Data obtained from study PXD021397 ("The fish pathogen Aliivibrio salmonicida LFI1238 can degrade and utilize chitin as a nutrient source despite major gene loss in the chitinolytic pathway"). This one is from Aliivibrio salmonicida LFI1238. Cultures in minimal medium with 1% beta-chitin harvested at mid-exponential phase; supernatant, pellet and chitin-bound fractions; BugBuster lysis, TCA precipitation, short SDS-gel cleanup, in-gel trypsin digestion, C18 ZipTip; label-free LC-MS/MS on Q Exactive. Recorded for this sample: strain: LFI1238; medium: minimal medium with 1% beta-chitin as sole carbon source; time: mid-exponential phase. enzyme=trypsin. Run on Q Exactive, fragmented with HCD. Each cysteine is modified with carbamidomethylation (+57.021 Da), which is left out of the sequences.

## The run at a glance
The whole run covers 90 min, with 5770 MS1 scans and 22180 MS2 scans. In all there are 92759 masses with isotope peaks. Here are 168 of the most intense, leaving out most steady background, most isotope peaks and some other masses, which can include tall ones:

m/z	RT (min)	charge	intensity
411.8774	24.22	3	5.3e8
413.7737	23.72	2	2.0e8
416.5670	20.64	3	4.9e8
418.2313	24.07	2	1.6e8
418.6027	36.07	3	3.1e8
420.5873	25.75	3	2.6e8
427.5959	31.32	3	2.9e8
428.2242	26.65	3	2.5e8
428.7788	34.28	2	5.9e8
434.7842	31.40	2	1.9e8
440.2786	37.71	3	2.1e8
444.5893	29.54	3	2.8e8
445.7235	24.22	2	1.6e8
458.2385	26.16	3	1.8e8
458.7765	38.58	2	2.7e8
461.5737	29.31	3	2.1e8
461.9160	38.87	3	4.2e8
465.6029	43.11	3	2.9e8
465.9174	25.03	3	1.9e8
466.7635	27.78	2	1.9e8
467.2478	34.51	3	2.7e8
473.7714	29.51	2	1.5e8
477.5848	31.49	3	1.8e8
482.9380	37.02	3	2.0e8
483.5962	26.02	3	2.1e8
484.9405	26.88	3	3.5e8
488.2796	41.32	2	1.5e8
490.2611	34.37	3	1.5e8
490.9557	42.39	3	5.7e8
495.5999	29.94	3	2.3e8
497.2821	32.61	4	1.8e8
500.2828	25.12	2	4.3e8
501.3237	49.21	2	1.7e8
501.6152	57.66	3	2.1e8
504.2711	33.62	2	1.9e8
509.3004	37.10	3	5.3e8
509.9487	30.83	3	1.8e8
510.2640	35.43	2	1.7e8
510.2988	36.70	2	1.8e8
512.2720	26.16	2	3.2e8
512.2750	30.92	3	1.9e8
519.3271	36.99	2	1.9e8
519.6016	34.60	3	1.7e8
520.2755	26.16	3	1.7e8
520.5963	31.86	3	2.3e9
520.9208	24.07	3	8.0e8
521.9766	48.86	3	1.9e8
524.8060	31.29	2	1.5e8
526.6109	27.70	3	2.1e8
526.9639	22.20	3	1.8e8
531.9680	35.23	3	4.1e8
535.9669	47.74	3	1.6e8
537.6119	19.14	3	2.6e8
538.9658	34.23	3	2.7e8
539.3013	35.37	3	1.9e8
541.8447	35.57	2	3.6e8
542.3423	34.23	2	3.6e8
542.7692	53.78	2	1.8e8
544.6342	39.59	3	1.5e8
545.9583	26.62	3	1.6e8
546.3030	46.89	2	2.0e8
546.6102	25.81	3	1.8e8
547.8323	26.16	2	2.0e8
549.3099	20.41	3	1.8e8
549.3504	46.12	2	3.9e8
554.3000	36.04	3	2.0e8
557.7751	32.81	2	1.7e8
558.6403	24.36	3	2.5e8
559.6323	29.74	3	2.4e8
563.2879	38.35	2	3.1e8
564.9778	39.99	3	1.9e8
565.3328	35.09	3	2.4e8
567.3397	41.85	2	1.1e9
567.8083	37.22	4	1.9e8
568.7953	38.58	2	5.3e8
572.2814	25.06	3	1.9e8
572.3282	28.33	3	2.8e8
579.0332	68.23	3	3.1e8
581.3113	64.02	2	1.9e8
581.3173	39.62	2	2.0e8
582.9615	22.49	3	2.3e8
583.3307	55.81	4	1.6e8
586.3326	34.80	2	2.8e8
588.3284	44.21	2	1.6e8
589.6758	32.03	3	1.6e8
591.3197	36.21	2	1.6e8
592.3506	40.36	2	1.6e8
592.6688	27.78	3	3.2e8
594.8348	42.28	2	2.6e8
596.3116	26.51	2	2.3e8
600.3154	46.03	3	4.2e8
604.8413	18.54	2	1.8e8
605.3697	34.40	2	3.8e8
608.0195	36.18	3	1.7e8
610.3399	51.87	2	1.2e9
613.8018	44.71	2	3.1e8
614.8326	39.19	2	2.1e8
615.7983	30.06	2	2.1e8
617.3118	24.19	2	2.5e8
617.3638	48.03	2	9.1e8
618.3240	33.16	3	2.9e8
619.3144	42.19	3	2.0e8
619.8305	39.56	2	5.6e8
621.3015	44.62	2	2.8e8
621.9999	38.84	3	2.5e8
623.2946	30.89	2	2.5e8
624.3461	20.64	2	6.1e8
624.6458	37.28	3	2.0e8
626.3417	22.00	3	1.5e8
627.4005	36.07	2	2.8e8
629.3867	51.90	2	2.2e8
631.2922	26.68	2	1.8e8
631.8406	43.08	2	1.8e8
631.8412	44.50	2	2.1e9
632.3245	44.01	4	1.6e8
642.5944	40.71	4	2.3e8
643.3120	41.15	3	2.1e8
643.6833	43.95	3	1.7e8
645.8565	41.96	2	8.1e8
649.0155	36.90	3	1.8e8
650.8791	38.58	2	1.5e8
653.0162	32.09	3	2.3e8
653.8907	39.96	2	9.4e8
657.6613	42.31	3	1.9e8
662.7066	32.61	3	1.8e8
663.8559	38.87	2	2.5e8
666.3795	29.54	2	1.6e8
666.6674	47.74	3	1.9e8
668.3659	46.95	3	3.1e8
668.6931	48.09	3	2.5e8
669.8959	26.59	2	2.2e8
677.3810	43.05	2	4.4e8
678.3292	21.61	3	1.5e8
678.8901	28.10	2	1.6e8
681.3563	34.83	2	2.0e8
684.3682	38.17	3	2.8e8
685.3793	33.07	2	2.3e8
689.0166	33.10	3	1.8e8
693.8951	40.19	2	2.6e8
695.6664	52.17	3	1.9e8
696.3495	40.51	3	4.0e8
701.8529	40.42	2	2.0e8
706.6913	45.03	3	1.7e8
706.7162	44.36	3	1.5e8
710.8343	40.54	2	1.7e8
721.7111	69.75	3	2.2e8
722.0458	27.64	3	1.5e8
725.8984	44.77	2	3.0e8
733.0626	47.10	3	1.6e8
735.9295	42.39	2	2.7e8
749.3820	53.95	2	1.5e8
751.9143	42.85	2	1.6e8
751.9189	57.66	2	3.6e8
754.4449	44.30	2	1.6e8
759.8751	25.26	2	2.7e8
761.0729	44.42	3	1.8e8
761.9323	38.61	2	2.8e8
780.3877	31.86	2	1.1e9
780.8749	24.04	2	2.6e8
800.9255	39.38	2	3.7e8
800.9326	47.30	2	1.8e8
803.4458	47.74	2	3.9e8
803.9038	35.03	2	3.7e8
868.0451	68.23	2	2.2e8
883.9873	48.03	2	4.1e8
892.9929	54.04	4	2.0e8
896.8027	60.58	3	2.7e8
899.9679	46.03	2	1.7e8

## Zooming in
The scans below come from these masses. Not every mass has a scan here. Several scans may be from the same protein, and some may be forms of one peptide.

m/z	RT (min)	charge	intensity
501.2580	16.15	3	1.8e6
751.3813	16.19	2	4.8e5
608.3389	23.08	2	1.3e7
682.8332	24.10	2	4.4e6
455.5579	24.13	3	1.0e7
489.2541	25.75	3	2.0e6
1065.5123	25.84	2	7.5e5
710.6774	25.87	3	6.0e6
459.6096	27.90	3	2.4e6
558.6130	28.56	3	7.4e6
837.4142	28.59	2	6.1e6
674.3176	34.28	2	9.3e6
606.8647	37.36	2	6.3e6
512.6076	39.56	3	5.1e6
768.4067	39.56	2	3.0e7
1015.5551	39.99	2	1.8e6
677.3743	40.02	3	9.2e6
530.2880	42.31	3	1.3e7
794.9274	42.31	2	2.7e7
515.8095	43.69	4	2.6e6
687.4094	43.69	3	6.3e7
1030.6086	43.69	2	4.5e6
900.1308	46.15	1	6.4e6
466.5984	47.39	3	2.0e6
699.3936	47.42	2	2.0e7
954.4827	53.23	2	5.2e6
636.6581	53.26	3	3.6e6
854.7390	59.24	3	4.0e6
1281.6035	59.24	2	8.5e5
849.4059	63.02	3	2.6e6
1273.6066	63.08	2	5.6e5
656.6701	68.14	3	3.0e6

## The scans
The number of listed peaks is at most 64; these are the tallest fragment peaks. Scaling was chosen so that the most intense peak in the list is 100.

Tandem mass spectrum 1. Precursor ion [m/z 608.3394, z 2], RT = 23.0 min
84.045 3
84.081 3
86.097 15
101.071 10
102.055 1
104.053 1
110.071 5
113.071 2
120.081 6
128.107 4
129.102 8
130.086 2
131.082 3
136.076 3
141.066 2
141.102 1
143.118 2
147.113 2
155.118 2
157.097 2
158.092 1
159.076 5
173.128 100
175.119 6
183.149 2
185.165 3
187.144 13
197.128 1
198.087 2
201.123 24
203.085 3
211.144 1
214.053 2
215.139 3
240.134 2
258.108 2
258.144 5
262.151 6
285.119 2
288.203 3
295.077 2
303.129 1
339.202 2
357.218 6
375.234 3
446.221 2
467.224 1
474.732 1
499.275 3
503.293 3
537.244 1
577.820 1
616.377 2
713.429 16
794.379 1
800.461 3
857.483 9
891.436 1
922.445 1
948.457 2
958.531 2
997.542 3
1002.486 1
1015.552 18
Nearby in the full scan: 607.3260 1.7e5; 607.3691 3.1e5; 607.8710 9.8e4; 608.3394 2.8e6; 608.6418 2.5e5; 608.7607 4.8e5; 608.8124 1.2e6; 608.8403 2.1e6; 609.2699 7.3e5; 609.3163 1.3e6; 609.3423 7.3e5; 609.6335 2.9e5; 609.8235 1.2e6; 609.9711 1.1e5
Likeliest peptide: TVGTGSPLQISR
Probability: 99%
Protein: General L-amino acid-binding periplasmic protein (aapJ, B6EHS9)
Marked peaks: imm. Q-NH3 (84.045); imm. L/I (86.097); imm. Q (101.071); internal VG-CO (129.102); internal GT-CO (131.082); internal GT-H2O (141.066); internal VG (157.097); y1-NH3 (158.092); internal GT (159.076); a2 (173.128); y1 (175.119); internal PL-CO (183.149); b2 (201.123); internal PL (211.144); b3-H2O (240.134); b3 (258.144); y2 (262.151); internal GTGS (303.129); internal PLQ (339.202); y6++ (357.218); y3 (375.234); y10-H2O++ (499.275); y4 (503.293); y5 (616.377); y6 (713.429); y7 (800.461); y8 (857.483); y9 (958.531); y10-H2O (997.542); y10 (1015.552)

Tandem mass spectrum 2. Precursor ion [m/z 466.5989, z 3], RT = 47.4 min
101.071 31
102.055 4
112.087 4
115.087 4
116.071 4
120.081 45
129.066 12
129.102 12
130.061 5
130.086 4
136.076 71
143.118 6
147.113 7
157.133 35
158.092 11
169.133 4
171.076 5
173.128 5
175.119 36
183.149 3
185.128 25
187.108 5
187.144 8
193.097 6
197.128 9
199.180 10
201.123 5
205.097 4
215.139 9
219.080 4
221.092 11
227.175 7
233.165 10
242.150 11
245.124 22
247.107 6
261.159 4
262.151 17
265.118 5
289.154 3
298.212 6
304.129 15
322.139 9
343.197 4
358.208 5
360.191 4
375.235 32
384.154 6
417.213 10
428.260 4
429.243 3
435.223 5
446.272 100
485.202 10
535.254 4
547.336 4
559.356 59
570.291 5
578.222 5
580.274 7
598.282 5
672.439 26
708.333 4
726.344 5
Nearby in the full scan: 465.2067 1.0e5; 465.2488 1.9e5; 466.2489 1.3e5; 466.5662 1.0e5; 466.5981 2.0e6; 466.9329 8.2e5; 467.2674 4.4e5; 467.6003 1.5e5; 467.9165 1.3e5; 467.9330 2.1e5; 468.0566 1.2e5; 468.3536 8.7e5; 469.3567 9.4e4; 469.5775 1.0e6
Likeliest peptide: YGYTLQILALSR
Probability: 99%
Protein: Lipoprotein, may be involved in cell division (VSAL_II0640, B6ERR0)
Marked peaks: imm. Q (101.071); imm. R-NH3 (112.087); imm. Y (136.076); internal LA-CO (157.133); y1-NH3 (158.092); internal LS-CO (173.128); y1 (175.119); internal LA (185.128); internal TL-CO (187.144); a2 (193.097); internal TL-H2O (197.128); internal IL-CO (199.180); internal LS (201.123); internal TL (215.139); b2 (221.092); internal IL (227.175); internal LQ (242.150); y2-NH3 (245.124); internal YT-H2O (247.107); y2 (262.151); internal YT (265.118); internal ILA (298.212); internal GYT-H2O (304.129); internal GYT (322.139); internal TLQ (343.197); y3-NH3 (358.208); y3 (375.235); b3 (384.154); y4-H2O (428.260); y4-NH3 (429.243); internal GYTL (435.223); y4 (446.272); b4 (485.202); y5 (559.356); a5 (570.291); b5-H2O (580.274); b5 (598.282); y6 (672.439); b6-H2O (708.333); b6 (726.344)

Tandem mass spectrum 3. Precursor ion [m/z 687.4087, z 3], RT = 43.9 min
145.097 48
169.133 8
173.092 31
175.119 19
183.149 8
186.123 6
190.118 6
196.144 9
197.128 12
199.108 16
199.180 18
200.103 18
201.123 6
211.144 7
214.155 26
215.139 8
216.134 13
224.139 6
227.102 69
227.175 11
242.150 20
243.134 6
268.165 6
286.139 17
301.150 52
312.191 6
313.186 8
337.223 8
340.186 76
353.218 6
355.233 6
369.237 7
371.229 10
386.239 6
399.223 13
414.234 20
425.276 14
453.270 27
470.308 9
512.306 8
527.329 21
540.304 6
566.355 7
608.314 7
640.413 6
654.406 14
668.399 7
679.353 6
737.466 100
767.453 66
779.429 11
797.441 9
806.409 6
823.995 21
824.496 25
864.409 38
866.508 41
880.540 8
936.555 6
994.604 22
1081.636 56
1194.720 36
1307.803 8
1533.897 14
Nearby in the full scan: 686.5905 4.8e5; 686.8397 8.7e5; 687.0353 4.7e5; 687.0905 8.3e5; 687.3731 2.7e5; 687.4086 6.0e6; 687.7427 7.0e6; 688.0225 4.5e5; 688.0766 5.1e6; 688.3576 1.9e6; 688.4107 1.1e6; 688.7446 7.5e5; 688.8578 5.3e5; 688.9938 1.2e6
Likeliest peptide: TAQILPEIISKEPLGPVVR
Probability: 99%
Protein: General L-amino acid-binding periplasmic protein (aapJ, B6EHS9)
Marked peaks: a2 (145.097); internal PV-CO (169.133); b2 (173.092); y1 (175.119); internal LP-CO (183.149); internal PV (197.128); internal PE-CO (199.108); internal IL-CO (199.180); internal AQ (200.103); internal IS (201.123); internal LP (211.144); internal QI-CO (214.155); internal EI-CO (215.139); internal SK (216.134); internal PE (227.102); internal IL (227.175); internal QI (242.150); internal EI (243.134); internal PLG (268.165); b3 (301.150); internal AQI (313.186); internal LPE (340.186); internal GPVV (353.218); internal QIL (355.233); y7++ (369.237); a4 (386.239); b4 (414.234); internal ILPE (453.270); y4 (470.308); internal PEIIS (540.304); y6 (640.413); y12++ (654.406); internal PEIISK (668.399); y7 (737.466); b14++ (767.453); y15++ (823.995); y15++ isotope (824.496); y16++ (880.540); y9 (994.604); y10 (1081.636); y12 (1307.803); b14 (1533.897)

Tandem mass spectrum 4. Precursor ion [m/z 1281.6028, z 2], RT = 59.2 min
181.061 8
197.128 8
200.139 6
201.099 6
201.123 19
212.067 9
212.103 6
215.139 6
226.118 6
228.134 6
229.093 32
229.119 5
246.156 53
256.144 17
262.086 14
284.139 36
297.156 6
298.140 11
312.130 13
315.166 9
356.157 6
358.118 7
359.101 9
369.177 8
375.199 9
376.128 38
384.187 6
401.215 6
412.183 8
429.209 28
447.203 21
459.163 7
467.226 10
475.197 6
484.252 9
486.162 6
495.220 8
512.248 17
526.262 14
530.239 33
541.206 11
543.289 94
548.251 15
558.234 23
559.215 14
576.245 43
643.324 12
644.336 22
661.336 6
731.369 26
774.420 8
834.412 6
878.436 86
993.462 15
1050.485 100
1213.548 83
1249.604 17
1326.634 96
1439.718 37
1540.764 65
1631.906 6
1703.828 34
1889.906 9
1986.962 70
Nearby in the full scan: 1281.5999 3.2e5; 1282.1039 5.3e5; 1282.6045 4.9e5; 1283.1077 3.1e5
Likeliest peptide: TVNNM[+15.9949]PWYTILYGDFSTPAEAR
Probability: 99%
Protein: Lipoprotein, may be involved in cell division (VSAL_II0640, B6ERR0)
Marked peaks: internal TI-H2O (197.128); internal NN-CO (201.099); b2 (201.123); internal TI (215.139); internal NN (229.093); y2 (246.156); internal PW-CO (256.144); internal NM[+15.9949] (262.086); internal PW (284.139); b3-H2O (297.156); b3-NH3 (298.140); b3 (315.166); internal PAEA (369.177); y3 (375.199); internal NNM[+15.9949] (376.128); a4 (401.215); b4-NH3 (412.183); b4 (429.209); internal PWY (447.203); internal VNNM[+15.9949] (475.197); b5-CH4SO (512.248); y5-NH3 (526.262); y5 (543.289); a5 (548.251); b5-H2O (558.234); b5-NH3 (559.215); b5 (576.245); y6 (644.336); internal PWYTI (661.336); y7 (731.369); internal PWYTIL (774.420); y8 (878.436); y9 (993.462); y10 (1050.485); y11 (1213.548); parent-CH4SO++ (1249.604); y12 (1326.634); y13 (1439.718); y14 (1540.764); y15 (1703.828); y16 (1889.906); y17 (1986.962)

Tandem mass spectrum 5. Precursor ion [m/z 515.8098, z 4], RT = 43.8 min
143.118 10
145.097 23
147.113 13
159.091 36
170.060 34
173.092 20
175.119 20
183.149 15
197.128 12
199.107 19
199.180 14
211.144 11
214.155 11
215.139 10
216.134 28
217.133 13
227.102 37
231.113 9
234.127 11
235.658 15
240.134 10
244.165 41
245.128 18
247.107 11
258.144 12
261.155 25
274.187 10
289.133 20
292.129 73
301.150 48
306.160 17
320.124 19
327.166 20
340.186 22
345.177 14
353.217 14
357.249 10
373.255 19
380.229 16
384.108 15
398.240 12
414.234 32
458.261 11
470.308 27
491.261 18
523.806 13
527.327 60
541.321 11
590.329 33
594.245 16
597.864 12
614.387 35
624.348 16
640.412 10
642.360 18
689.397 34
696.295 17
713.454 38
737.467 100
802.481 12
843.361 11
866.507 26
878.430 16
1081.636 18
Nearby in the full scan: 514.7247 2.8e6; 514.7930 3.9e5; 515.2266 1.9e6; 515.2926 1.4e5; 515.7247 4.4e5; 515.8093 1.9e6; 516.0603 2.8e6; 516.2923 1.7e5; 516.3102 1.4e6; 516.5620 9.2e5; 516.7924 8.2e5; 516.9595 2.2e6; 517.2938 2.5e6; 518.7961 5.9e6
The same neutral mass as scan 3, in a different charge state and at about the same time. Shared peaks include scan 3's b2, b3, b4, y1, y4, y6, y7 and y10.
Likeliest peptide: TAQILPEIISKEPLGPVVR
Probability: 99%
Protein: General L-amino acid-binding periplasmic protein (aapJ, B6EHS9)
Marked peaks: a2 (145.097); b2 (173.092); y1 (175.119); y4++ (235.658); y2 (274.187); b3 (301.150); internal SKE-H2O (327.166); internal LPE (340.186); internal SKE (345.177); internal GPVV (353.217); y3 (373.255); b4 (414.234); internal ISKE (458.261); y4 (470.308); y10++ (541.321); b11++ (597.864); y6 (640.412); y7 (737.467); y10 (1081.636)

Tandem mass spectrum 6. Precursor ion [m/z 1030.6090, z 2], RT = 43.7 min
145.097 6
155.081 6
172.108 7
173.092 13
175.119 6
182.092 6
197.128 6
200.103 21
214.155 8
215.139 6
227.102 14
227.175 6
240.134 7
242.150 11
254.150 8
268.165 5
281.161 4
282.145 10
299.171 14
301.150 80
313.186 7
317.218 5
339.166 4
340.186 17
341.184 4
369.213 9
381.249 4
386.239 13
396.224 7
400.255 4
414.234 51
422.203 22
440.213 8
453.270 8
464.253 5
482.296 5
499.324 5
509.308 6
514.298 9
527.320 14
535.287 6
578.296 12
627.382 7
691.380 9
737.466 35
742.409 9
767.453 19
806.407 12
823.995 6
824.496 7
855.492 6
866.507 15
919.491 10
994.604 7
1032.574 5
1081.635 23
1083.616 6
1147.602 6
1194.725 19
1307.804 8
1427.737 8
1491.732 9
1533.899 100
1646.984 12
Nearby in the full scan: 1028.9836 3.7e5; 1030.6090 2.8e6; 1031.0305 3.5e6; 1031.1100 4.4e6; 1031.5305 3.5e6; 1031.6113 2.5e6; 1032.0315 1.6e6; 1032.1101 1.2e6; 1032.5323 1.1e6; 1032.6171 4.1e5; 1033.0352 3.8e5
The same neutral mass as scan 3, at another charge and at about the same time. Shared peaks include that scan's b14, b14++, y1, y7, y9, y10, y12 and y15++.
Likeliest peptide: TAQILPEIISKEPLGPVVR
Probability: 99%
Protein: General L-amino acid-binding periplasmic protein (aapJ, B6EHS9)
Marked peaks: a2 (145.097); b2-H2O (155.081); b2 (173.092); y1 (175.119); internal PV (197.128); internal QI-CO (214.155); internal PE (227.102); internal IL (227.175); internal QI (242.150); internal GPV (254.150); internal PLG (268.165); b3 (301.150); internal AQI (313.186); internal LPE (340.186); a4 (386.239); b4-H2O (396.224); b4 (414.234); internal ILPE (453.270); a5 (499.324); b5-H2O (509.308); b5 (527.320); y7 (737.466); b14++ (767.453); y15++ (823.995); y15++ isotope (824.496); y9 (994.604); y10 (1081.635); y12 (1307.804); b14 (1533.899); y15 (1646.984)
Probable second peptide in the scan: QAVGTLSEQDIIDINM[+15.9949]GLK/2 at m/z 1031.03, with b2 (200.103); b3 (299.171); y3 (317.218); y4 (464.253); y5 (578.296); y6 (691.380); y7 (806.407); y8 (919.491); y9 (1032.574); y10 (1147.602); y13 (1491.732)

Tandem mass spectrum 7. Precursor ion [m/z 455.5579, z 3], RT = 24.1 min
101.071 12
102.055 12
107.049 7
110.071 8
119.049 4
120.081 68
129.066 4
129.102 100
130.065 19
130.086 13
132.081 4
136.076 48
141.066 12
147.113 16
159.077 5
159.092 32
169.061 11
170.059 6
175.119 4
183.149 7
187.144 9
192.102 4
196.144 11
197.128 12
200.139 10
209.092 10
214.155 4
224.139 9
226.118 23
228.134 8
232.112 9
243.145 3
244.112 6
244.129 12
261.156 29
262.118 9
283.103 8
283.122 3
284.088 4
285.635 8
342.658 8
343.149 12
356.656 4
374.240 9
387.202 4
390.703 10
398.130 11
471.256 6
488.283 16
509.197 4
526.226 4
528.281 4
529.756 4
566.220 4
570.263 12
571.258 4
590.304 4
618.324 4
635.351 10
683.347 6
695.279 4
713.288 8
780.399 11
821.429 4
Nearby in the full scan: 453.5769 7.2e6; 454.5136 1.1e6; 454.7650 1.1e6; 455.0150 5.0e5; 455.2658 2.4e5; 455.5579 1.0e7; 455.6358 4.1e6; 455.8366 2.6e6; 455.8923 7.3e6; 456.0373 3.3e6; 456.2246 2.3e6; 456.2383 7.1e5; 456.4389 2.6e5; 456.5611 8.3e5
Likeliest peptide: QGDDKWFNINK
Probability: 99%
Protein: General L-amino acid-binding periplasmic protein (aapJ, B6EHS9)
Marked peaks: a1 (101.071); imm. F (120.081); y1-H2O (129.102); y1-NH3 (130.086); y1 (147.113); imm. W (159.092); b2-NH3 (169.061); y2-H2O (243.145); y2-NH3 (244.129); y2 (261.156); b3-H2O (283.103); b3-NH3 (284.088); b6-H2O++ (356.656); y3 (374.240); b4-H2O (398.130); y4-NH3 (471.256); y4 (488.283); b5-H2O (526.226); y5-NH3 (618.324); y5 (635.351); b6-NH3 (713.288); y6 (821.429)

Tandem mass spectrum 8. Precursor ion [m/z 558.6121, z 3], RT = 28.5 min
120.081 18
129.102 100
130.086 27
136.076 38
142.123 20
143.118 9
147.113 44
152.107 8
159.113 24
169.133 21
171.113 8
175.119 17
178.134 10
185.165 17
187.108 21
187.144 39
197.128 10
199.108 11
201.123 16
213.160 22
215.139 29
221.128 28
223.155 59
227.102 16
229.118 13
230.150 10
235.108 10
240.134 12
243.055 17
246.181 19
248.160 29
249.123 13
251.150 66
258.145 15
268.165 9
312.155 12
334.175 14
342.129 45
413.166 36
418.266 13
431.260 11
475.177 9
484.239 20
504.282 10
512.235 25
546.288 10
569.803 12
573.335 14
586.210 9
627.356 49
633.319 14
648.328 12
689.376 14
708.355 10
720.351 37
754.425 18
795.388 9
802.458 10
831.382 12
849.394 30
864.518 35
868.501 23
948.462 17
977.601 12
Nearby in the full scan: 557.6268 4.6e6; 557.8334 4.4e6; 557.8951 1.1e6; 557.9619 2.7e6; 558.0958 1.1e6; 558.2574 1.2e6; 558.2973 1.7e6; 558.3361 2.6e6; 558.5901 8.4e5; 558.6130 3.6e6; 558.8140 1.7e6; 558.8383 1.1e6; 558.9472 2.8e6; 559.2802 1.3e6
Likeliest peptide: LTPEDAVVESSDNAVK
Probability: 99%
Protein: Lipoprotein, may be involved in cell division (VSAL_II0640, B6ERR0)
Marked peaks: y1-H2O (129.102); y1-NH3 (130.086); y1 (147.113); y3++ (159.113); a2 (187.144); b2-H2O (197.128); b2 (215.139); y2 (246.181); internal PED (342.129); internal PEDA (413.166); y4 (431.260); internal PEDAV (512.235); y5 (546.288); y6 (633.319); b7-H2O (708.355); y7 (720.351); y8-H2O (831.382); y8 (849.394); y9 (948.462)
Probable second peptide in the scan: HLGYILGITK/2 at m/z 557.83, with y2 (248.160); b2 (251.150); y4 (418.266); b7 (754.425); y8 (864.518); y9 (977.601)

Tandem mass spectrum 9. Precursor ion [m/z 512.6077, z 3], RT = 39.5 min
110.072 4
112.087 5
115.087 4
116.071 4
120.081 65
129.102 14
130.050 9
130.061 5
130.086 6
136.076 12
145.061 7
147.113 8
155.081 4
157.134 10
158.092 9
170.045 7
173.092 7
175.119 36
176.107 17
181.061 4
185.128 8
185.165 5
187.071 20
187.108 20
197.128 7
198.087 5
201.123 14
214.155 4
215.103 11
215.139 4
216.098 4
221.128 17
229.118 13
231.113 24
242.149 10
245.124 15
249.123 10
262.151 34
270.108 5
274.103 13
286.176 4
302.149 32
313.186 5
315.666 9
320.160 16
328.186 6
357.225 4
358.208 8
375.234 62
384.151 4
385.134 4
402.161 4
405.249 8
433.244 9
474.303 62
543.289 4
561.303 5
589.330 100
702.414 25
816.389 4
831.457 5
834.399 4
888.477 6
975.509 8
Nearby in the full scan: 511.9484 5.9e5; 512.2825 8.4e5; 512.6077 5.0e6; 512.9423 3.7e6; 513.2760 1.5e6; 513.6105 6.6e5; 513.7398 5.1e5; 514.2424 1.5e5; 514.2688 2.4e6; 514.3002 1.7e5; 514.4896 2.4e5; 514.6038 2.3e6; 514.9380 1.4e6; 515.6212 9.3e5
Likeliest peptide: FTALQSGEIDVLSR
Probability: 99%
Protein: General L-amino acid-binding periplasmic protein (aapJ, B6EHS9)
Marked peaks: imm. R-NH3 (112.087); imm. F (120.081); internal SG (145.061); internal TA-H2O (155.081); internal AL-CO (157.134); y1-NH3 (158.092); internal TA (173.092); y1 (175.119); internal AL (185.128); internal GE (187.071); internal DV-CO (187.108); internal QS-H2O (198.087); internal LS (201.123); internal LQ-CO (214.155); internal DV (215.103); internal QS (216.098); a2 (221.128); internal ID (229.118); b2-H2O (231.113); internal LQ (242.149); y2-NH3 (245.124); b2 (249.123); y2 (262.151); internal SGE (274.103); internal TAL (286.176); b3-H2O (302.149); internal ALQ (313.186); b3 (320.160); internal IDV (328.186); y3-H2O (357.225); y3-NH3 (358.208); y3 (375.234); internal QSGE (402.161); a4 (405.249); b4 (433.244); y4 (474.303); b5-H2O (543.289); b5 (561.303); y5 (589.330); y6 (702.414); b8-H2O (816.389); y7 (831.457); b8 (834.399); y8 (888.477); y9 (975.509)

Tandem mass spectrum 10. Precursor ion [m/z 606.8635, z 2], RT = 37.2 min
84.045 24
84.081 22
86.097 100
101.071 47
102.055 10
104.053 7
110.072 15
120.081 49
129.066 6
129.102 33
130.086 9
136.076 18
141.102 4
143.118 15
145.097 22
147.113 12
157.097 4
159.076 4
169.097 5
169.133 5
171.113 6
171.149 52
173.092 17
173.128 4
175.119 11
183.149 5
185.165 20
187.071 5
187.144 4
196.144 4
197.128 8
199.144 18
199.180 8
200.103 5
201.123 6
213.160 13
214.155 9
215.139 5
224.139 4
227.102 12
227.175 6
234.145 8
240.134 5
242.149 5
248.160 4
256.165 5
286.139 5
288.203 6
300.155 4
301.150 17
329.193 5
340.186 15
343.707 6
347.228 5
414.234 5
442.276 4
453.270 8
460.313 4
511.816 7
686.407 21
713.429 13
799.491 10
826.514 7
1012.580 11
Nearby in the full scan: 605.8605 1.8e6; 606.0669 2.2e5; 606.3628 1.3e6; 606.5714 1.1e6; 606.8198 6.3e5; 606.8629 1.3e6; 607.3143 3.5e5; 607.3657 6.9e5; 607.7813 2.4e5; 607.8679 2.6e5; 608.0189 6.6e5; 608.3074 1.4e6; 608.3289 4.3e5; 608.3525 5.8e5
Against scan 6, the neutral mass is about 847.49 Da lighter. Recurring here: scan 6's b2, b3 and b4. Shifted by that mass: scan 6's y9 to 147.113 (y1 here), y10 to 234.145 (y2 here), y12 to 460.313 (y4 here), y15 to 799.491 (y7 here).
Likeliest peptide: TAQILPEIISK
Probability: 99%
Protein: General L-amino acid-binding periplasmic protein (aapJ, B6EHS9)
Marked peaks: imm. E-H2O (84.045); imm. K-NH3 (84.081); imm. L/I (86.097); imm. Q (101.071); imm. E (102.055); y1-H2O (129.102); y1-NH3 (130.086); a2 (145.097); y1 (147.113); b2 (173.092); y2 (234.145); b3 (301.150); internal LPE (340.186); y6++ (343.707); y3 (347.228); b4 (414.234); internal ILPE (453.270); y4 (460.313); y9-H2O++ (511.816); y6 (686.407); y7 (799.491)

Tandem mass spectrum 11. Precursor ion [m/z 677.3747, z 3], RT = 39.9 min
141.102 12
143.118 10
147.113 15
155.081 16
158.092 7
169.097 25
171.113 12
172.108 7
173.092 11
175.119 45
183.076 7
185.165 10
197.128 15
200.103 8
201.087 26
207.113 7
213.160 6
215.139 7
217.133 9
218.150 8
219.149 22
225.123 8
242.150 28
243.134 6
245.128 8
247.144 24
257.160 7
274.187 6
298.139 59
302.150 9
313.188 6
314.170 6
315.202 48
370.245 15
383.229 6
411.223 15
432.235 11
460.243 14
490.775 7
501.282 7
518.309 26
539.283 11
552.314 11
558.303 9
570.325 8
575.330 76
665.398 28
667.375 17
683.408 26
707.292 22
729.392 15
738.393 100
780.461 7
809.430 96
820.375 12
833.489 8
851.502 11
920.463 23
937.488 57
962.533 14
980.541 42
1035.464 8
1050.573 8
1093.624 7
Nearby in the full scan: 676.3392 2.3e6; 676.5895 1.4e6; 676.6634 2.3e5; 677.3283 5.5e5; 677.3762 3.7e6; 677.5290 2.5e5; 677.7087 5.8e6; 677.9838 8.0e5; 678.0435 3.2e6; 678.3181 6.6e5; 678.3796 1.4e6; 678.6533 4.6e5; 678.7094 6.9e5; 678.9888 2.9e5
Likeliest peptide: EAIKQLPAEIQAYGPFVR
Probability: 99%
Protein: Lipoprotein, may be involved in cell division (VSAL_II0640, B6ERR0)
Marked peaks: internal PA-CO (141.102); internal GP (155.081); y1-NH3 (158.092); internal PA (169.097); internal QA-CO (172.108); a2 (173.092); y1 (175.119); b2-H2O (183.076); internal QA (200.103); b2 (201.087); internal EI-CO (215.139); internal PF-CO (217.133); internal FV-CO (219.149); internal EI-H2O (225.123); internal QL (242.150); internal EI (243.134); internal PF (245.128); internal FV (247.144); y2-NH3 (257.160); y2 (274.187); internal PAE (298.139); internal GPF (302.150); internal IQA (313.188); b3 (314.170); internal IKQ (370.245); internal LPAE (411.223); b9++ (490.775); y4-NH3 (501.282); y4 (518.309); internal PAEIQ (539.283); b5-H2O (552.314); y5-NH3 (558.303); b5 (570.325); y5 (575.330); b6-H2O (665.398); b6 (683.408); y6 (738.393); b7 (780.461); y7 (809.430); b8-H2O (833.489); b8 (851.502); y8-NH3 (920.463); y8 (937.488); b9-H2O (962.533); b9 (980.541); y9 (1050.573); b10 (1093.624)

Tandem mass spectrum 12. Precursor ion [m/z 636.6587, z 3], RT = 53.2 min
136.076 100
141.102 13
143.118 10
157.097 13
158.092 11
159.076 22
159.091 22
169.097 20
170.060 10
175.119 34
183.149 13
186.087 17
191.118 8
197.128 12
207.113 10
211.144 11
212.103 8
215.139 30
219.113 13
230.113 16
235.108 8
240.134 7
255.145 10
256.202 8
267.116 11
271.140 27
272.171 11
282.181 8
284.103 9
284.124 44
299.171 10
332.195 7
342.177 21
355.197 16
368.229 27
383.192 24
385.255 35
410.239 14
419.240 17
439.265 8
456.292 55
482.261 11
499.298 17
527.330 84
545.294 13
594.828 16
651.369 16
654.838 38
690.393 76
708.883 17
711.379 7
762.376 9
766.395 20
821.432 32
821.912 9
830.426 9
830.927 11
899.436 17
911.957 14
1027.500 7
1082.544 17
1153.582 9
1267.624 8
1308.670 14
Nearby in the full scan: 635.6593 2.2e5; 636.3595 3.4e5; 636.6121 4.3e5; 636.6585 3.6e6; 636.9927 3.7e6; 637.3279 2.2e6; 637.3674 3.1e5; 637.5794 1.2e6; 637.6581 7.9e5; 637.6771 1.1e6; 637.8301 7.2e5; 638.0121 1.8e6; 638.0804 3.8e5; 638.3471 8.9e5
Likeliest peptide: GVNALWNAGGFMYAAPIR
Probability: 98%
Protein: General L-amino acid-binding periplasmic protein (aapJ, B6EHS9)
Marked peaks: imm. Y (136.076); internal AP-CO (141.102); b2 (157.097); y1-NH3 (158.092); imm. W (159.091); internal AP (169.097); y1 (175.119); internal PI-CO (183.149); internal NA (186.087); internal YA-CO (207.113); internal PI (211.144); internal YA (235.108); internal AAP (240.134); b3 (271.140); internal API (282.181); internal NAL (299.171); b4 (342.177); y3-NH3 (368.229); y3 (385.255); y4-NH3 (439.265); y4 (456.292); y5 (527.330); y6 (690.393); y7 (821.432); y10 (1082.544); y11 (1153.582); y12 (1267.624)

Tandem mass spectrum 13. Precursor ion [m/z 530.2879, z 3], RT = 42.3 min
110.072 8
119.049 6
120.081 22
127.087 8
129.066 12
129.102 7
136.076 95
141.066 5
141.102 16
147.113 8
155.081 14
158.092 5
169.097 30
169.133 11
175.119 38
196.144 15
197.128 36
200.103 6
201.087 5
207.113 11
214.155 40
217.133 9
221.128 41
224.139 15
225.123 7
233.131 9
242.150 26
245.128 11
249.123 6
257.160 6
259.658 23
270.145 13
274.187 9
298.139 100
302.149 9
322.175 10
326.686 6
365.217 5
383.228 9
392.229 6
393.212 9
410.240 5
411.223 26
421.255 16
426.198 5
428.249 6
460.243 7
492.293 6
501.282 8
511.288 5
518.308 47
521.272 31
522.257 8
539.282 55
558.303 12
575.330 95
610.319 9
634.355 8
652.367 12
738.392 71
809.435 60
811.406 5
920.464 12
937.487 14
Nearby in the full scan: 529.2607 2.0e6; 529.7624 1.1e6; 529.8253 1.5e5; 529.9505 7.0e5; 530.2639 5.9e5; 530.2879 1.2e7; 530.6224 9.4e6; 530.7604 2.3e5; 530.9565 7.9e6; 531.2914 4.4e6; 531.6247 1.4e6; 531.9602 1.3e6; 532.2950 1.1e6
Against scan 11, the neutral mass is about 441.26 Da lighter. Recurring here: scan 11's y1, y2, y4, y5, y6, y7 and y8. Moved by the same mass: that scan's b6 to 242.150 (b2 here), b8 to 410.240 (b4 here), b9 to 539.282 (b5 here), b10 to 652.367 (b6 here).
Likeliest peptide: QLPAEIQAYGPFVR
Probability: 99%
Protein: Lipoprotein, may be involved in cell division (VSAL_II0640, B6ERR0)
Marked peaks: imm. F (120.081); internal GP-CO (127.087); imm. Y (136.076); internal PA-CO (141.102); internal GP (155.081); y1-NH3 (158.092); internal PA (169.097); y1 (175.119); internal QA (200.103); internal AE (201.087); a2 (214.155); internal PF-CO (217.133); b2-H2O (224.139); b2-NH3 (225.123); b2 (242.150); internal PF (245.128); y2-NH3 (257.160); y4++ (259.658); y2 (274.187); internal PAE (298.139); internal GPF (302.149); b3-NH3 (322.175); b4-H2O (392.229); b4-NH3 (393.212); b4 (410.240); internal LPAE (411.223); y3 (421.255); y4-NH3 (501.282); a5 (511.288); y4 (518.308); b5-H2O (521.272); b5-NH3 (522.257); b5 (539.282); y5-NH3 (558.303); y5 (575.330); internal PAEIQA (610.319); b6-H2O (634.355); b6 (652.367); y6 (738.392); y7 (809.435); y8-NH3 (920.464); y8 (937.487)

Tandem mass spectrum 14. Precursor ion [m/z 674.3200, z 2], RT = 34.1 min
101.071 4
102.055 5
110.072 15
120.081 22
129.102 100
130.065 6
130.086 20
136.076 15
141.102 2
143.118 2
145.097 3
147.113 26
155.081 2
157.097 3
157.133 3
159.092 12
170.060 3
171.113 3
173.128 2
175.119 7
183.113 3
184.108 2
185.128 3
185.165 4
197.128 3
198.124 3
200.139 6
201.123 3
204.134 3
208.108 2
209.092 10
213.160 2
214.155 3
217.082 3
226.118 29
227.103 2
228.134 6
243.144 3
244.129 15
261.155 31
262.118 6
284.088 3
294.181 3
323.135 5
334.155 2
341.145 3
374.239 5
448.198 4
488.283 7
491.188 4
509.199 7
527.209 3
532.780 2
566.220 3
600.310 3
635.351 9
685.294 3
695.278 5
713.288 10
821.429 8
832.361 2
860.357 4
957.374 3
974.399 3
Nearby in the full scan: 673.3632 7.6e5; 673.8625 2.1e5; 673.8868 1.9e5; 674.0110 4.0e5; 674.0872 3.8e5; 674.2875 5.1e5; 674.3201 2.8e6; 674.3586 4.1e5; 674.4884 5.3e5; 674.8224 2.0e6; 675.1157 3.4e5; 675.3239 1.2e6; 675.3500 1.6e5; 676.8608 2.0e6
Against scan 7, the neutral mass is about 17.03 Da lighter. Recurring here: scan 7's y1, y2, y3, y4, y5 and y6.
Likeliest peptide: [-17.0265]-QGDDKWFNINK
Probability: 99%
Protein: General L-amino acid-binding periplasmic protein (aapJ, B6EHS9)
Marked peaks: imm. Q (101.071); imm. F (120.081); y1-H2O (129.102); y1-NH3 (130.086); y1 (147.113); imm. W (159.092); y2-H2O (243.144); y2-NH3 (244.129); y2 (261.155); b3 (284.088); y3 (374.239); internal WFN (448.198); y4 (488.283); b5-H2O (509.199); b5 (527.209); y8++ (532.780); y5 (635.351); a6 (685.294); b6-H2O (695.278); b6 (713.288); y6 (821.429); a7 (832.361); b7 (860.357); b8-NH3 (957.374); b8 (974.399)

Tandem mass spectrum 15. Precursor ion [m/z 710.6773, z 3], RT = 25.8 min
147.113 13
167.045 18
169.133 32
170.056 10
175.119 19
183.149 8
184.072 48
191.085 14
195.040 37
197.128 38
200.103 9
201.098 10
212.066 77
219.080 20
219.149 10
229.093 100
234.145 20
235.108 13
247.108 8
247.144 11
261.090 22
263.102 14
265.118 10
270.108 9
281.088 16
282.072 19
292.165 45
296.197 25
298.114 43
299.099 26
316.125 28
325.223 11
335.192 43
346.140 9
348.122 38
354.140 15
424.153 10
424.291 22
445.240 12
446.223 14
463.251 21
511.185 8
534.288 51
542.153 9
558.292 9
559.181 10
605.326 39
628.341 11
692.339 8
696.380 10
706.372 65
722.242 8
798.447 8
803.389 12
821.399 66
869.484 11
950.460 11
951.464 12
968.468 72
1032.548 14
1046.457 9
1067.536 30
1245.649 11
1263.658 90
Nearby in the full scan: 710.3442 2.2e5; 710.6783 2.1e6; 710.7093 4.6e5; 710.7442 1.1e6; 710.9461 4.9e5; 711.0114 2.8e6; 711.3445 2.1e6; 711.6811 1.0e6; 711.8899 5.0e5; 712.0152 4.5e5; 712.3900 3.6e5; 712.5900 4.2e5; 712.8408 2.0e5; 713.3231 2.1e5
Likeliest peptide: NNSMEYKPVVFDTAAQTSK
Probability: 99%
Protein: General L-amino acid-binding periplasmic protein (aapJ, B6EHS9)
Marked peaks: y1 (147.113); internal PV-CO (169.133); internal SM-CO (191.085); internal PV (197.128); internal AQ (200.103); a2 (201.098); b2-NH3 (212.066); internal SM (219.080); internal VF-CO (219.149); b2 (229.093); y2 (234.145); internal FD-CO (235.108); internal VF (247.144); internal ME (261.090); internal FD (263.102); internal YK (292.165); internal PVV (296.197); b3-H2O (298.114); b3-NH3 (299.099); b3 (316.125); internal KPV (325.223); y3 (335.192); internal SME (348.122); internal MEY (424.153); internal KPVV (424.291); y4-H2O (445.240); y4-NH3 (446.223); y4 (463.251); internal SMEY (511.185); y5 (534.288); internal PVVFD (558.292); b5-NH3 (559.181); y6 (605.326); y13++ (696.380); y7 (706.372); b6-NH3 (722.242); y8-H2O (803.389); y8 (821.399); y9-H2O (950.460); y17++ (951.464); y9 (968.468); b9-NH3 (1046.457); y10 (1067.536); y12-H2O (1245.649); y12 (1263.658)

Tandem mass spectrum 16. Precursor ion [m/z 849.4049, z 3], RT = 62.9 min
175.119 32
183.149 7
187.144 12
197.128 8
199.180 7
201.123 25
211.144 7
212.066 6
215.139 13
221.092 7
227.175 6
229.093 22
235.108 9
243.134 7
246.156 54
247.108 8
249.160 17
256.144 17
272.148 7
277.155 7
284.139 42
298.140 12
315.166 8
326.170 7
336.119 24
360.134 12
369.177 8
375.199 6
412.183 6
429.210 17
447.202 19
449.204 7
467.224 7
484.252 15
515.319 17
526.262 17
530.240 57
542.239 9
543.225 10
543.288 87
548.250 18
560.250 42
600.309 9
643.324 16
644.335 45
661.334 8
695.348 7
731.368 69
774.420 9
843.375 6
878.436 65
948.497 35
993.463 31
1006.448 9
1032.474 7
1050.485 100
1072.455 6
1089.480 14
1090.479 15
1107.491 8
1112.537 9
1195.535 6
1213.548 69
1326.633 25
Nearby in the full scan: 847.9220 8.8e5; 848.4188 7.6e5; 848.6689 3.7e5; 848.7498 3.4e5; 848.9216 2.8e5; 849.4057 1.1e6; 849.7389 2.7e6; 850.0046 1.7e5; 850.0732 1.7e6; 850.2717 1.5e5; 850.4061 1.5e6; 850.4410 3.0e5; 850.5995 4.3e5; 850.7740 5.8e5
Relative to scan 4, this peptide measures about 16.00 Da lighter. Recurring here: that scan's y5, y6, y7, y8, y9, y10, y11 and y12. Shifted by that mass: scan 4's b5 to 560.250.
Likeliest peptide: TVNNMPWYTILYGDFSTPAEAR
Probability: 99%
Protein: Lipoprotein, may be involved in cell division (VSAL_II0640, B6ERR0)
Marked peaks: y1 (175.119); internal TI-CO (187.144); internal TI-H2O (197.128); internal IL-CO (199.180); b2 (201.123); internal TI (215.139); internal YG (221.092); internal IL (227.175); internal NN (229.093); internal FS (235.108); y2 (246.156); internal LY-CO (249.160); internal PW-CO (256.144); y5++ (272.148); internal LY (277.155); internal PW (284.139); b3-NH3 (298.140); b3 (315.166); internal YGD (336.119); internal NNM (360.134); internal PAEA (369.177); y3 (375.199); b4-NH3 (412.183); b4 (429.210); internal PWY (447.202); internal LYGD (449.204); y5-NH3 (526.262); b5-H2O (542.239); b5-NH3 (543.225); y5 (543.288); internal PWYT (548.250); b5 (560.250); y6 (644.335); internal PWYTI (661.334); y7 (731.368); internal PWYTIL (774.420); b7 (843.375); y8 (878.436); y9 (993.463); b8 (1006.448); y10-H2O (1032.474); y10 (1050.485); b9-H2O (1089.480); b9-H2O isotope (1090.479); b9 (1107.491); y11-H2O (1195.535); y11 (1213.548); y12 (1326.633)

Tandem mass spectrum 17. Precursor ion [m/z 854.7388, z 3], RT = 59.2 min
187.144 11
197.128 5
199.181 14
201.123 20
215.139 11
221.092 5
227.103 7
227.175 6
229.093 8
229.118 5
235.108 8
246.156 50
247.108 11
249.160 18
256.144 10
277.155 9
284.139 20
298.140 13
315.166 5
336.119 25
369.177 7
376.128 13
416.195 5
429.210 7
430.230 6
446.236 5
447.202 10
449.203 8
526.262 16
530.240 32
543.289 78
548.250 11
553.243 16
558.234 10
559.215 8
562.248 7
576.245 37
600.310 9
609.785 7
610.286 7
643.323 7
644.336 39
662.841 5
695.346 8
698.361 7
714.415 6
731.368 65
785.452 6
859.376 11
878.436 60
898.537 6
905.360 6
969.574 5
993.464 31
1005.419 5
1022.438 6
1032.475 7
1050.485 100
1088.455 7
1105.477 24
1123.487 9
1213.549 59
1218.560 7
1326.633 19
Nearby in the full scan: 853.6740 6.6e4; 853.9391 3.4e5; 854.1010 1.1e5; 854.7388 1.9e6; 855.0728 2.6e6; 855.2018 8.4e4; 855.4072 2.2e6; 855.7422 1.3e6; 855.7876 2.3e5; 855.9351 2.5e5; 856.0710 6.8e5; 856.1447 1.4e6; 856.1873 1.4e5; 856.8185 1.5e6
Same neutral mass as scan 4, in a different charge state and at about the same time. The peaks in common include scan 4's y5, y6, y7, y8, y9, y10, y11 and y12.
Likeliest peptide: TVNNM[+15.9949]PWYTILYGDFSTPAEAR
Probability: 99%
Protein: Lipoprotein, may be involved in cell division (VSAL_II0640, B6ERR0)
Marked peaks: internal TI-CO (187.144); internal TI-H2O (197.128); internal IL-CO (199.181); b2 (201.123); internal TI (215.139); internal YG (221.092); internal IL (227.175); internal NN (229.093); internal FS (235.108); y2 (246.156); internal LY-CO (249.160); internal PW-CO (256.144); internal LY (277.155); internal PW (284.139); b3-NH3 (298.140); b3 (315.166); internal YGD (336.119); internal PAEA (369.177); internal NNM[+15.9949] (376.128); b4 (429.210); y4 (446.236); internal PWY (447.202); internal LYGD (449.203); y5-NH3 (526.262); y5 (543.289); a5 (548.250); b5-H2O (558.234); b5-NH3 (559.215); b5 (576.245); y6 (644.336); y7 (731.368); b7 (859.376); y8 (878.436); y9 (993.464); b8-NH3 (1005.419); b8 (1022.438); y10-H2O (1032.475); y10 (1050.485); b9-H2O (1105.477); b9 (1123.487); y11 (1213.549); b10-H2O (1218.560); y12 (1326.633)

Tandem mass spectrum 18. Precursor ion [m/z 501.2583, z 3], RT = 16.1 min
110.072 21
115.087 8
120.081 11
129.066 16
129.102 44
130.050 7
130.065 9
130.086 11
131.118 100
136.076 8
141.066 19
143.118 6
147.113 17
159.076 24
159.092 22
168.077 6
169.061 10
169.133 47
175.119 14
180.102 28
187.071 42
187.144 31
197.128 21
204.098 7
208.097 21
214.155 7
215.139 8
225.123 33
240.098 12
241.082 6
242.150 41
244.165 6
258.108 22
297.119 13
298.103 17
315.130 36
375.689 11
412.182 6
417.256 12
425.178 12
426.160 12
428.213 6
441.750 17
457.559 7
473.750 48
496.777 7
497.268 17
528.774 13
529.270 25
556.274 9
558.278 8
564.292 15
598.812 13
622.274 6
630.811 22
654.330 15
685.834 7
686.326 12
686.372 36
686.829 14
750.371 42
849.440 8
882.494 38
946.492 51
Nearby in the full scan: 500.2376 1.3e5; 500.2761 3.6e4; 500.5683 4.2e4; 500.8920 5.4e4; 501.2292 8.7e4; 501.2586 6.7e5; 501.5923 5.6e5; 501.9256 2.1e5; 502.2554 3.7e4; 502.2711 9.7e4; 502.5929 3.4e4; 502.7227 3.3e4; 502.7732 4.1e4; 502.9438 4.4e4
Likeliest peptide: LQGEQPVWM[+15.9949]NRK
Probability: 99%
Protein: Lipoprotein, may be involved in cell division (VSAL_II0640, B6ERR0)
Marked peaks: y1-H2O (129.102); y1-NH3 (130.086); y1 (147.113); imm. W (159.092); a2 (214.155); b2-NH3 (225.123); b2 (242.150); internal QGE-H2O (297.119); internal QGE (315.130); y5++ (375.689); internal GEQP (412.182); y3 (417.256); b4 (428.213); y7-CH4SO++ (441.750); y7++ (473.750); y8-NH3++ (529.270); b5 (556.274); y4 (564.292); y10-CH4SO++ (598.812); y10++ (630.811); y11-H2O++ (685.834); y11-NH3++ (686.326); y5-CH4SO (686.372); y11-NH3++ isotope (686.829); y5 (750.371); y6 (849.440); y7-CH4SO (882.494); y7 (946.492)

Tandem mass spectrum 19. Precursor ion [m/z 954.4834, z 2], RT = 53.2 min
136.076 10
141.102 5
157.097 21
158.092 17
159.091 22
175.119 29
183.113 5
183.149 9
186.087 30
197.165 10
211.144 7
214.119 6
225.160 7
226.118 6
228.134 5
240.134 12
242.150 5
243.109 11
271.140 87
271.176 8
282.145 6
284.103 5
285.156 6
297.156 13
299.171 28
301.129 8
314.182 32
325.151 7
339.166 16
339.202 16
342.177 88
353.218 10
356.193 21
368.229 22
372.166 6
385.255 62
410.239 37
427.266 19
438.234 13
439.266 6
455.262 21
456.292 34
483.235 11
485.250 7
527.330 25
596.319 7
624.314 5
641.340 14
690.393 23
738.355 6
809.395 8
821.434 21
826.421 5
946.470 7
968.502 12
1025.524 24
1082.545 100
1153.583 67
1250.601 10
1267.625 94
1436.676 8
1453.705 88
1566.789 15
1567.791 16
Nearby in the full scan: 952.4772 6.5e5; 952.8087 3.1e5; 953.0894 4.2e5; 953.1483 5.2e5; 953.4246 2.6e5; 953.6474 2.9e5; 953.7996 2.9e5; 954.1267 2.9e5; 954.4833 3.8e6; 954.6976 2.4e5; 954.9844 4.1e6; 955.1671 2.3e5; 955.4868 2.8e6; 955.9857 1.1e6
Same neutral mass as scan 12, at another charge and at about the same time. Recurring here: scan 12's y3, y4, y5, y6, y7, y10, y11 and y12.
Likeliest peptide: GVNALWNAGGFMYAAPIR
Probability: 99%
Protein: General L-amino acid-binding periplasmic protein (aapJ, B6EHS9)
Marked peaks: imm. Y (136.076); b2 (157.097); y1-NH3 (158.092); imm. W (159.091); y1 (175.119); internal PI-CO (183.149); internal NA (186.087); internal PI (211.144); internal VN (214.119); internal AAP (240.134); internal NAG (243.109); b3 (271.140); y2-NH3 (271.176); internal VNA (285.156); internal NAL (299.171); internal WN (301.129); a4 (314.182); b4-NH3 (325.151); b4 (342.177); internal AAPI (353.218); y3-NH3 (368.229); internal WNA (372.166); y3 (385.255); a5 (427.266); b5-NH3 (438.234); y4-NH3 (439.266); b5 (455.262); y4 (456.292); internal NALW (485.250); y5 (527.330); b6-NH3 (624.314); b6 (641.340); y6 (690.393); b7-NH3 (738.355); b8-NH3 (809.395); y7 (821.434); b8 (826.421); y8 (968.502); y9 (1025.524); y10 (1082.545); y11 (1153.583); y12-NH3 (1250.601); y12 (1267.625); y13-NH3 (1436.676); y13 (1453.705); y14 (1566.789); y14 isotope (1567.791)

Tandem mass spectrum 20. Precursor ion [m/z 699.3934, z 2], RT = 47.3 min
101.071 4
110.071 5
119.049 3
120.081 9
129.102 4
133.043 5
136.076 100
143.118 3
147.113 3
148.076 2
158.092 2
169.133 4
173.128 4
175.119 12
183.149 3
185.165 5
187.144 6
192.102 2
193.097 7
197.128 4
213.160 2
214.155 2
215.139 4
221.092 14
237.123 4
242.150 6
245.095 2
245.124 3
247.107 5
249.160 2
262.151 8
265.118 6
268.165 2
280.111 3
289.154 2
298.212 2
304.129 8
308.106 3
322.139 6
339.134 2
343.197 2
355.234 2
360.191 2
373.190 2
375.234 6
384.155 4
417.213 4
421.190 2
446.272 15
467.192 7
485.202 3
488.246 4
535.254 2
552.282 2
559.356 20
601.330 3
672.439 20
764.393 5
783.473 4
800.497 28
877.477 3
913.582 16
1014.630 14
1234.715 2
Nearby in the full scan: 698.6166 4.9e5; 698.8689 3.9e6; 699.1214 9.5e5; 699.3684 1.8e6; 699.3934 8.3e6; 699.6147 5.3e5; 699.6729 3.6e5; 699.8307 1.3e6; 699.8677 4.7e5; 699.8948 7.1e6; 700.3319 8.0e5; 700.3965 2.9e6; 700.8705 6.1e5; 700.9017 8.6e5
Same neutral mass as scan 2, in a different charge state and at about the same time. Shared peaks include scan 2's b3, b4, y1, y2, y3, y4, y5 and y6.
Likeliest peptide: YGYTLQILALSR
Probability: 99%
Protein: Lipoprotein, may be involved in cell division (VSAL_II0640, B6ERR0)
Marked peaks: imm. Q (101.071); imm. Y (136.076); y1-NH3 (158.092); y1 (175.119); internal TL-CO (187.144); a2 (193.097); internal TL-H2O (197.128); internal LQ-CO (214.155); internal TL (215.139); b2 (221.092); internal YT-CO (237.123); internal LQ (242.150); y2-NH3 (245.124); internal YT-H2O (247.107); y2 (262.151); internal YT (265.118); internal ILA (298.212); internal GYT-H2O (304.129); internal GYT (322.139); internal TLQ (343.197); internal LQI (355.234); y3 (375.234); b3 (384.155); y4 (446.272); b4-H2O (467.192); b4 (485.202); y5 (559.356); y6 (672.439); y7-NH3 (783.473); y7 (800.497); y8 (913.582); y9 (1014.630); y11 (1234.715)
Probable second peptide in the scan: VLCFLYLSPER/2 at m/z 698.87, with b2 (213.160); b3 (373.190); y4 (488.246); y5 (601.330); y6 (764.393); y7 (877.477)

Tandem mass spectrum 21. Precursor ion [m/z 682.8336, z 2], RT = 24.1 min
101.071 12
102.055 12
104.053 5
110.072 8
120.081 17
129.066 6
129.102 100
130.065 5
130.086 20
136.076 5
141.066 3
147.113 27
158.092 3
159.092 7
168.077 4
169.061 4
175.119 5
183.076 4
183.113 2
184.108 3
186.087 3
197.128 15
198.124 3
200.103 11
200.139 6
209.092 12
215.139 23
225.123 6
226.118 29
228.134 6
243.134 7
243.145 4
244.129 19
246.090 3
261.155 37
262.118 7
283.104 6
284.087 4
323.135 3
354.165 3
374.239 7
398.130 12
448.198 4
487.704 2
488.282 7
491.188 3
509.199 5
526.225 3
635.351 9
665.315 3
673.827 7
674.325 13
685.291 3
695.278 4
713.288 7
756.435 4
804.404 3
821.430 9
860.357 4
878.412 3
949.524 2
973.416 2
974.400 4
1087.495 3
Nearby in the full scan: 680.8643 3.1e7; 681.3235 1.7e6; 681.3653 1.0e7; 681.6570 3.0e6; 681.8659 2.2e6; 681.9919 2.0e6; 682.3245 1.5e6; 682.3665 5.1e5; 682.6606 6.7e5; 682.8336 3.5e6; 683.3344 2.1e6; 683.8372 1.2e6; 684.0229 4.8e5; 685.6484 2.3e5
The same neutral mass as scan 7, in a different charge state and at about the same time. Recurring here: that scan's y1, y2, y3, y4, y5 and y6.
Likeliest peptide: QGDDKWFNINK
Probability: 99%
Protein: General L-amino acid-binding periplasmic protein (aapJ, B6EHS9)
Marked peaks: a1 (101.071); imm. F (120.081); y1-H2O (129.102); y1-NH3 (130.086); y1 (147.113); a2 (158.092); imm. W (159.092); b2-H2O (168.077); b2-NH3 (169.061); b2 (186.087); internal NI-CO (200.139); internal NI (228.134); y2-H2O (243.145); y2-NH3 (244.129); y2 (261.155); internal FN (262.118); b3-H2O (283.104); b3-NH3 (284.087); y3 (374.239); b4-H2O (398.130); internal WFN (448.198); b8-NH3++ (487.704); y4 (488.282); b5-H2O (526.225); y5 (635.351); parent-H2O++ (673.827); parent-NH3++ (674.325); b6-NH3 (713.288); y6-NH3 (804.404); y6 (821.430); b7-NH3 (860.357); y7 (949.524); b8-H2O (973.416); b8-NH3 (974.400)

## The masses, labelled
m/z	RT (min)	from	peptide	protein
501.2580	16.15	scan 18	LQGEQPVWM[+15.9949]NRK	Lipoprotein, may be involved in cell division (B6ERR0)
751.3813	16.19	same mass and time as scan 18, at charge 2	LQGEQPVWM[+15.9949]NRK	Lipoprotein, may be involved in cell division (B6ERR0)
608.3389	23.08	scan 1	TVGTGSPLQISR	aapJ
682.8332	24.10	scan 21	QGDDKWFNINK	aapJ
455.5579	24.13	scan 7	QGDDKWFNINK	aapJ
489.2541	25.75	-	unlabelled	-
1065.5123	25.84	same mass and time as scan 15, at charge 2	NNSMEYKPVVFDTAAQTSK	aapJ
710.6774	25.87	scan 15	NNSMEYKPVVFDTAAQTSK	aapJ
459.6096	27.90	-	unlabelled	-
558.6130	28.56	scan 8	LTPEDAVVESSDNAVK	Lipoprotein, may be involved in cell division (B6ERR0)
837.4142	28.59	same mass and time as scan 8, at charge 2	LTPEDAVVESSDNAVK	Lipoprotein, may be involved in cell division (B6ERR0)
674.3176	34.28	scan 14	[-17.0265]-QGDDKWFNINK	aapJ
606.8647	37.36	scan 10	TAQILPEIISK	aapJ
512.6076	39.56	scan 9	FTALQSGEIDVLSR	aapJ
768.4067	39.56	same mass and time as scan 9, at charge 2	FTALQSGEIDVLSR	aapJ
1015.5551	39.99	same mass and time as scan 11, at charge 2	EAIKQLPAEIQAYGPFVR	Lipoprotein, may be involved in cell division (B6ERR0)
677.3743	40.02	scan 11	EAIKQLPAEIQAYGPFVR	Lipoprotein, may be involved in cell division (B6ERR0)
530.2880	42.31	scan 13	QLPAEIQAYGPFVR	Lipoprotein, may be involved in cell division (B6ERR0)
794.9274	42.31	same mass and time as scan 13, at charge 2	QLPAEIQAYGPFVR	Lipoprotein, may be involved in cell division (B6ERR0)
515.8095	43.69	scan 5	TAQILPEIISKEPLGPVVR	aapJ
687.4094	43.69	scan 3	TAQILPEIISKEPLGPVVR	aapJ
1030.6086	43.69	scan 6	TAQILPEIISKEPLGPVVR	aapJ
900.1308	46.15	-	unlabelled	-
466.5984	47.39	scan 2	YGYTLQILALSR	Lipoprotein, may be involved in cell division (B6ERR0)
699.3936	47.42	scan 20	YGYTLQILALSR	Lipoprotein, may be involved in cell division (B6ERR0)
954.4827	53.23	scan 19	GVNALWNAGGFMYAAPIR	aapJ
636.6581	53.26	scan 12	GVNALWNAGGFMYAAPIR	aapJ
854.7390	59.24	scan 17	TVNNM[+15.9949]PWYTILYGDFSTPAEAR	Lipoprotein, may be involved in cell division (B6ERR0)
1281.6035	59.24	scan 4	TVNNM[+15.9949]PWYTILYGDFSTPAEAR	Lipoprotein, may be involved in cell division (B6ERR0)
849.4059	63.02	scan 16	TVNNMPWYTILYGDFSTPAEAR	Lipoprotein, may be involved in cell division (B6ERR0)
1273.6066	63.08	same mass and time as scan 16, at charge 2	TVNNMPWYTILYGDFSTPAEAR	Lipoprotein, may be involved in cell division (B6ERR0)
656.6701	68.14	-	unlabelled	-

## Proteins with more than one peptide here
- Scans 1, 3, 5, 6, 7, 9, 10, 12, 14, 15, 19 and 21: 7 peptides of General L-amino acid-binding periplasmic protein (aapJ, B6EHS9). These scans cover residues 92-105, 169-187, 216-245 and 313-342 of its 342 residues.
- Scans 2, 4, 8, 11, 13, 16, 17, 18 and 20: 6 peptides of Lipoprotein, may be involved in cell division (VSAL_II0640, B6ERR0). These scans cover residues 65-80, 95-106 and 117-168 of its 185 residues.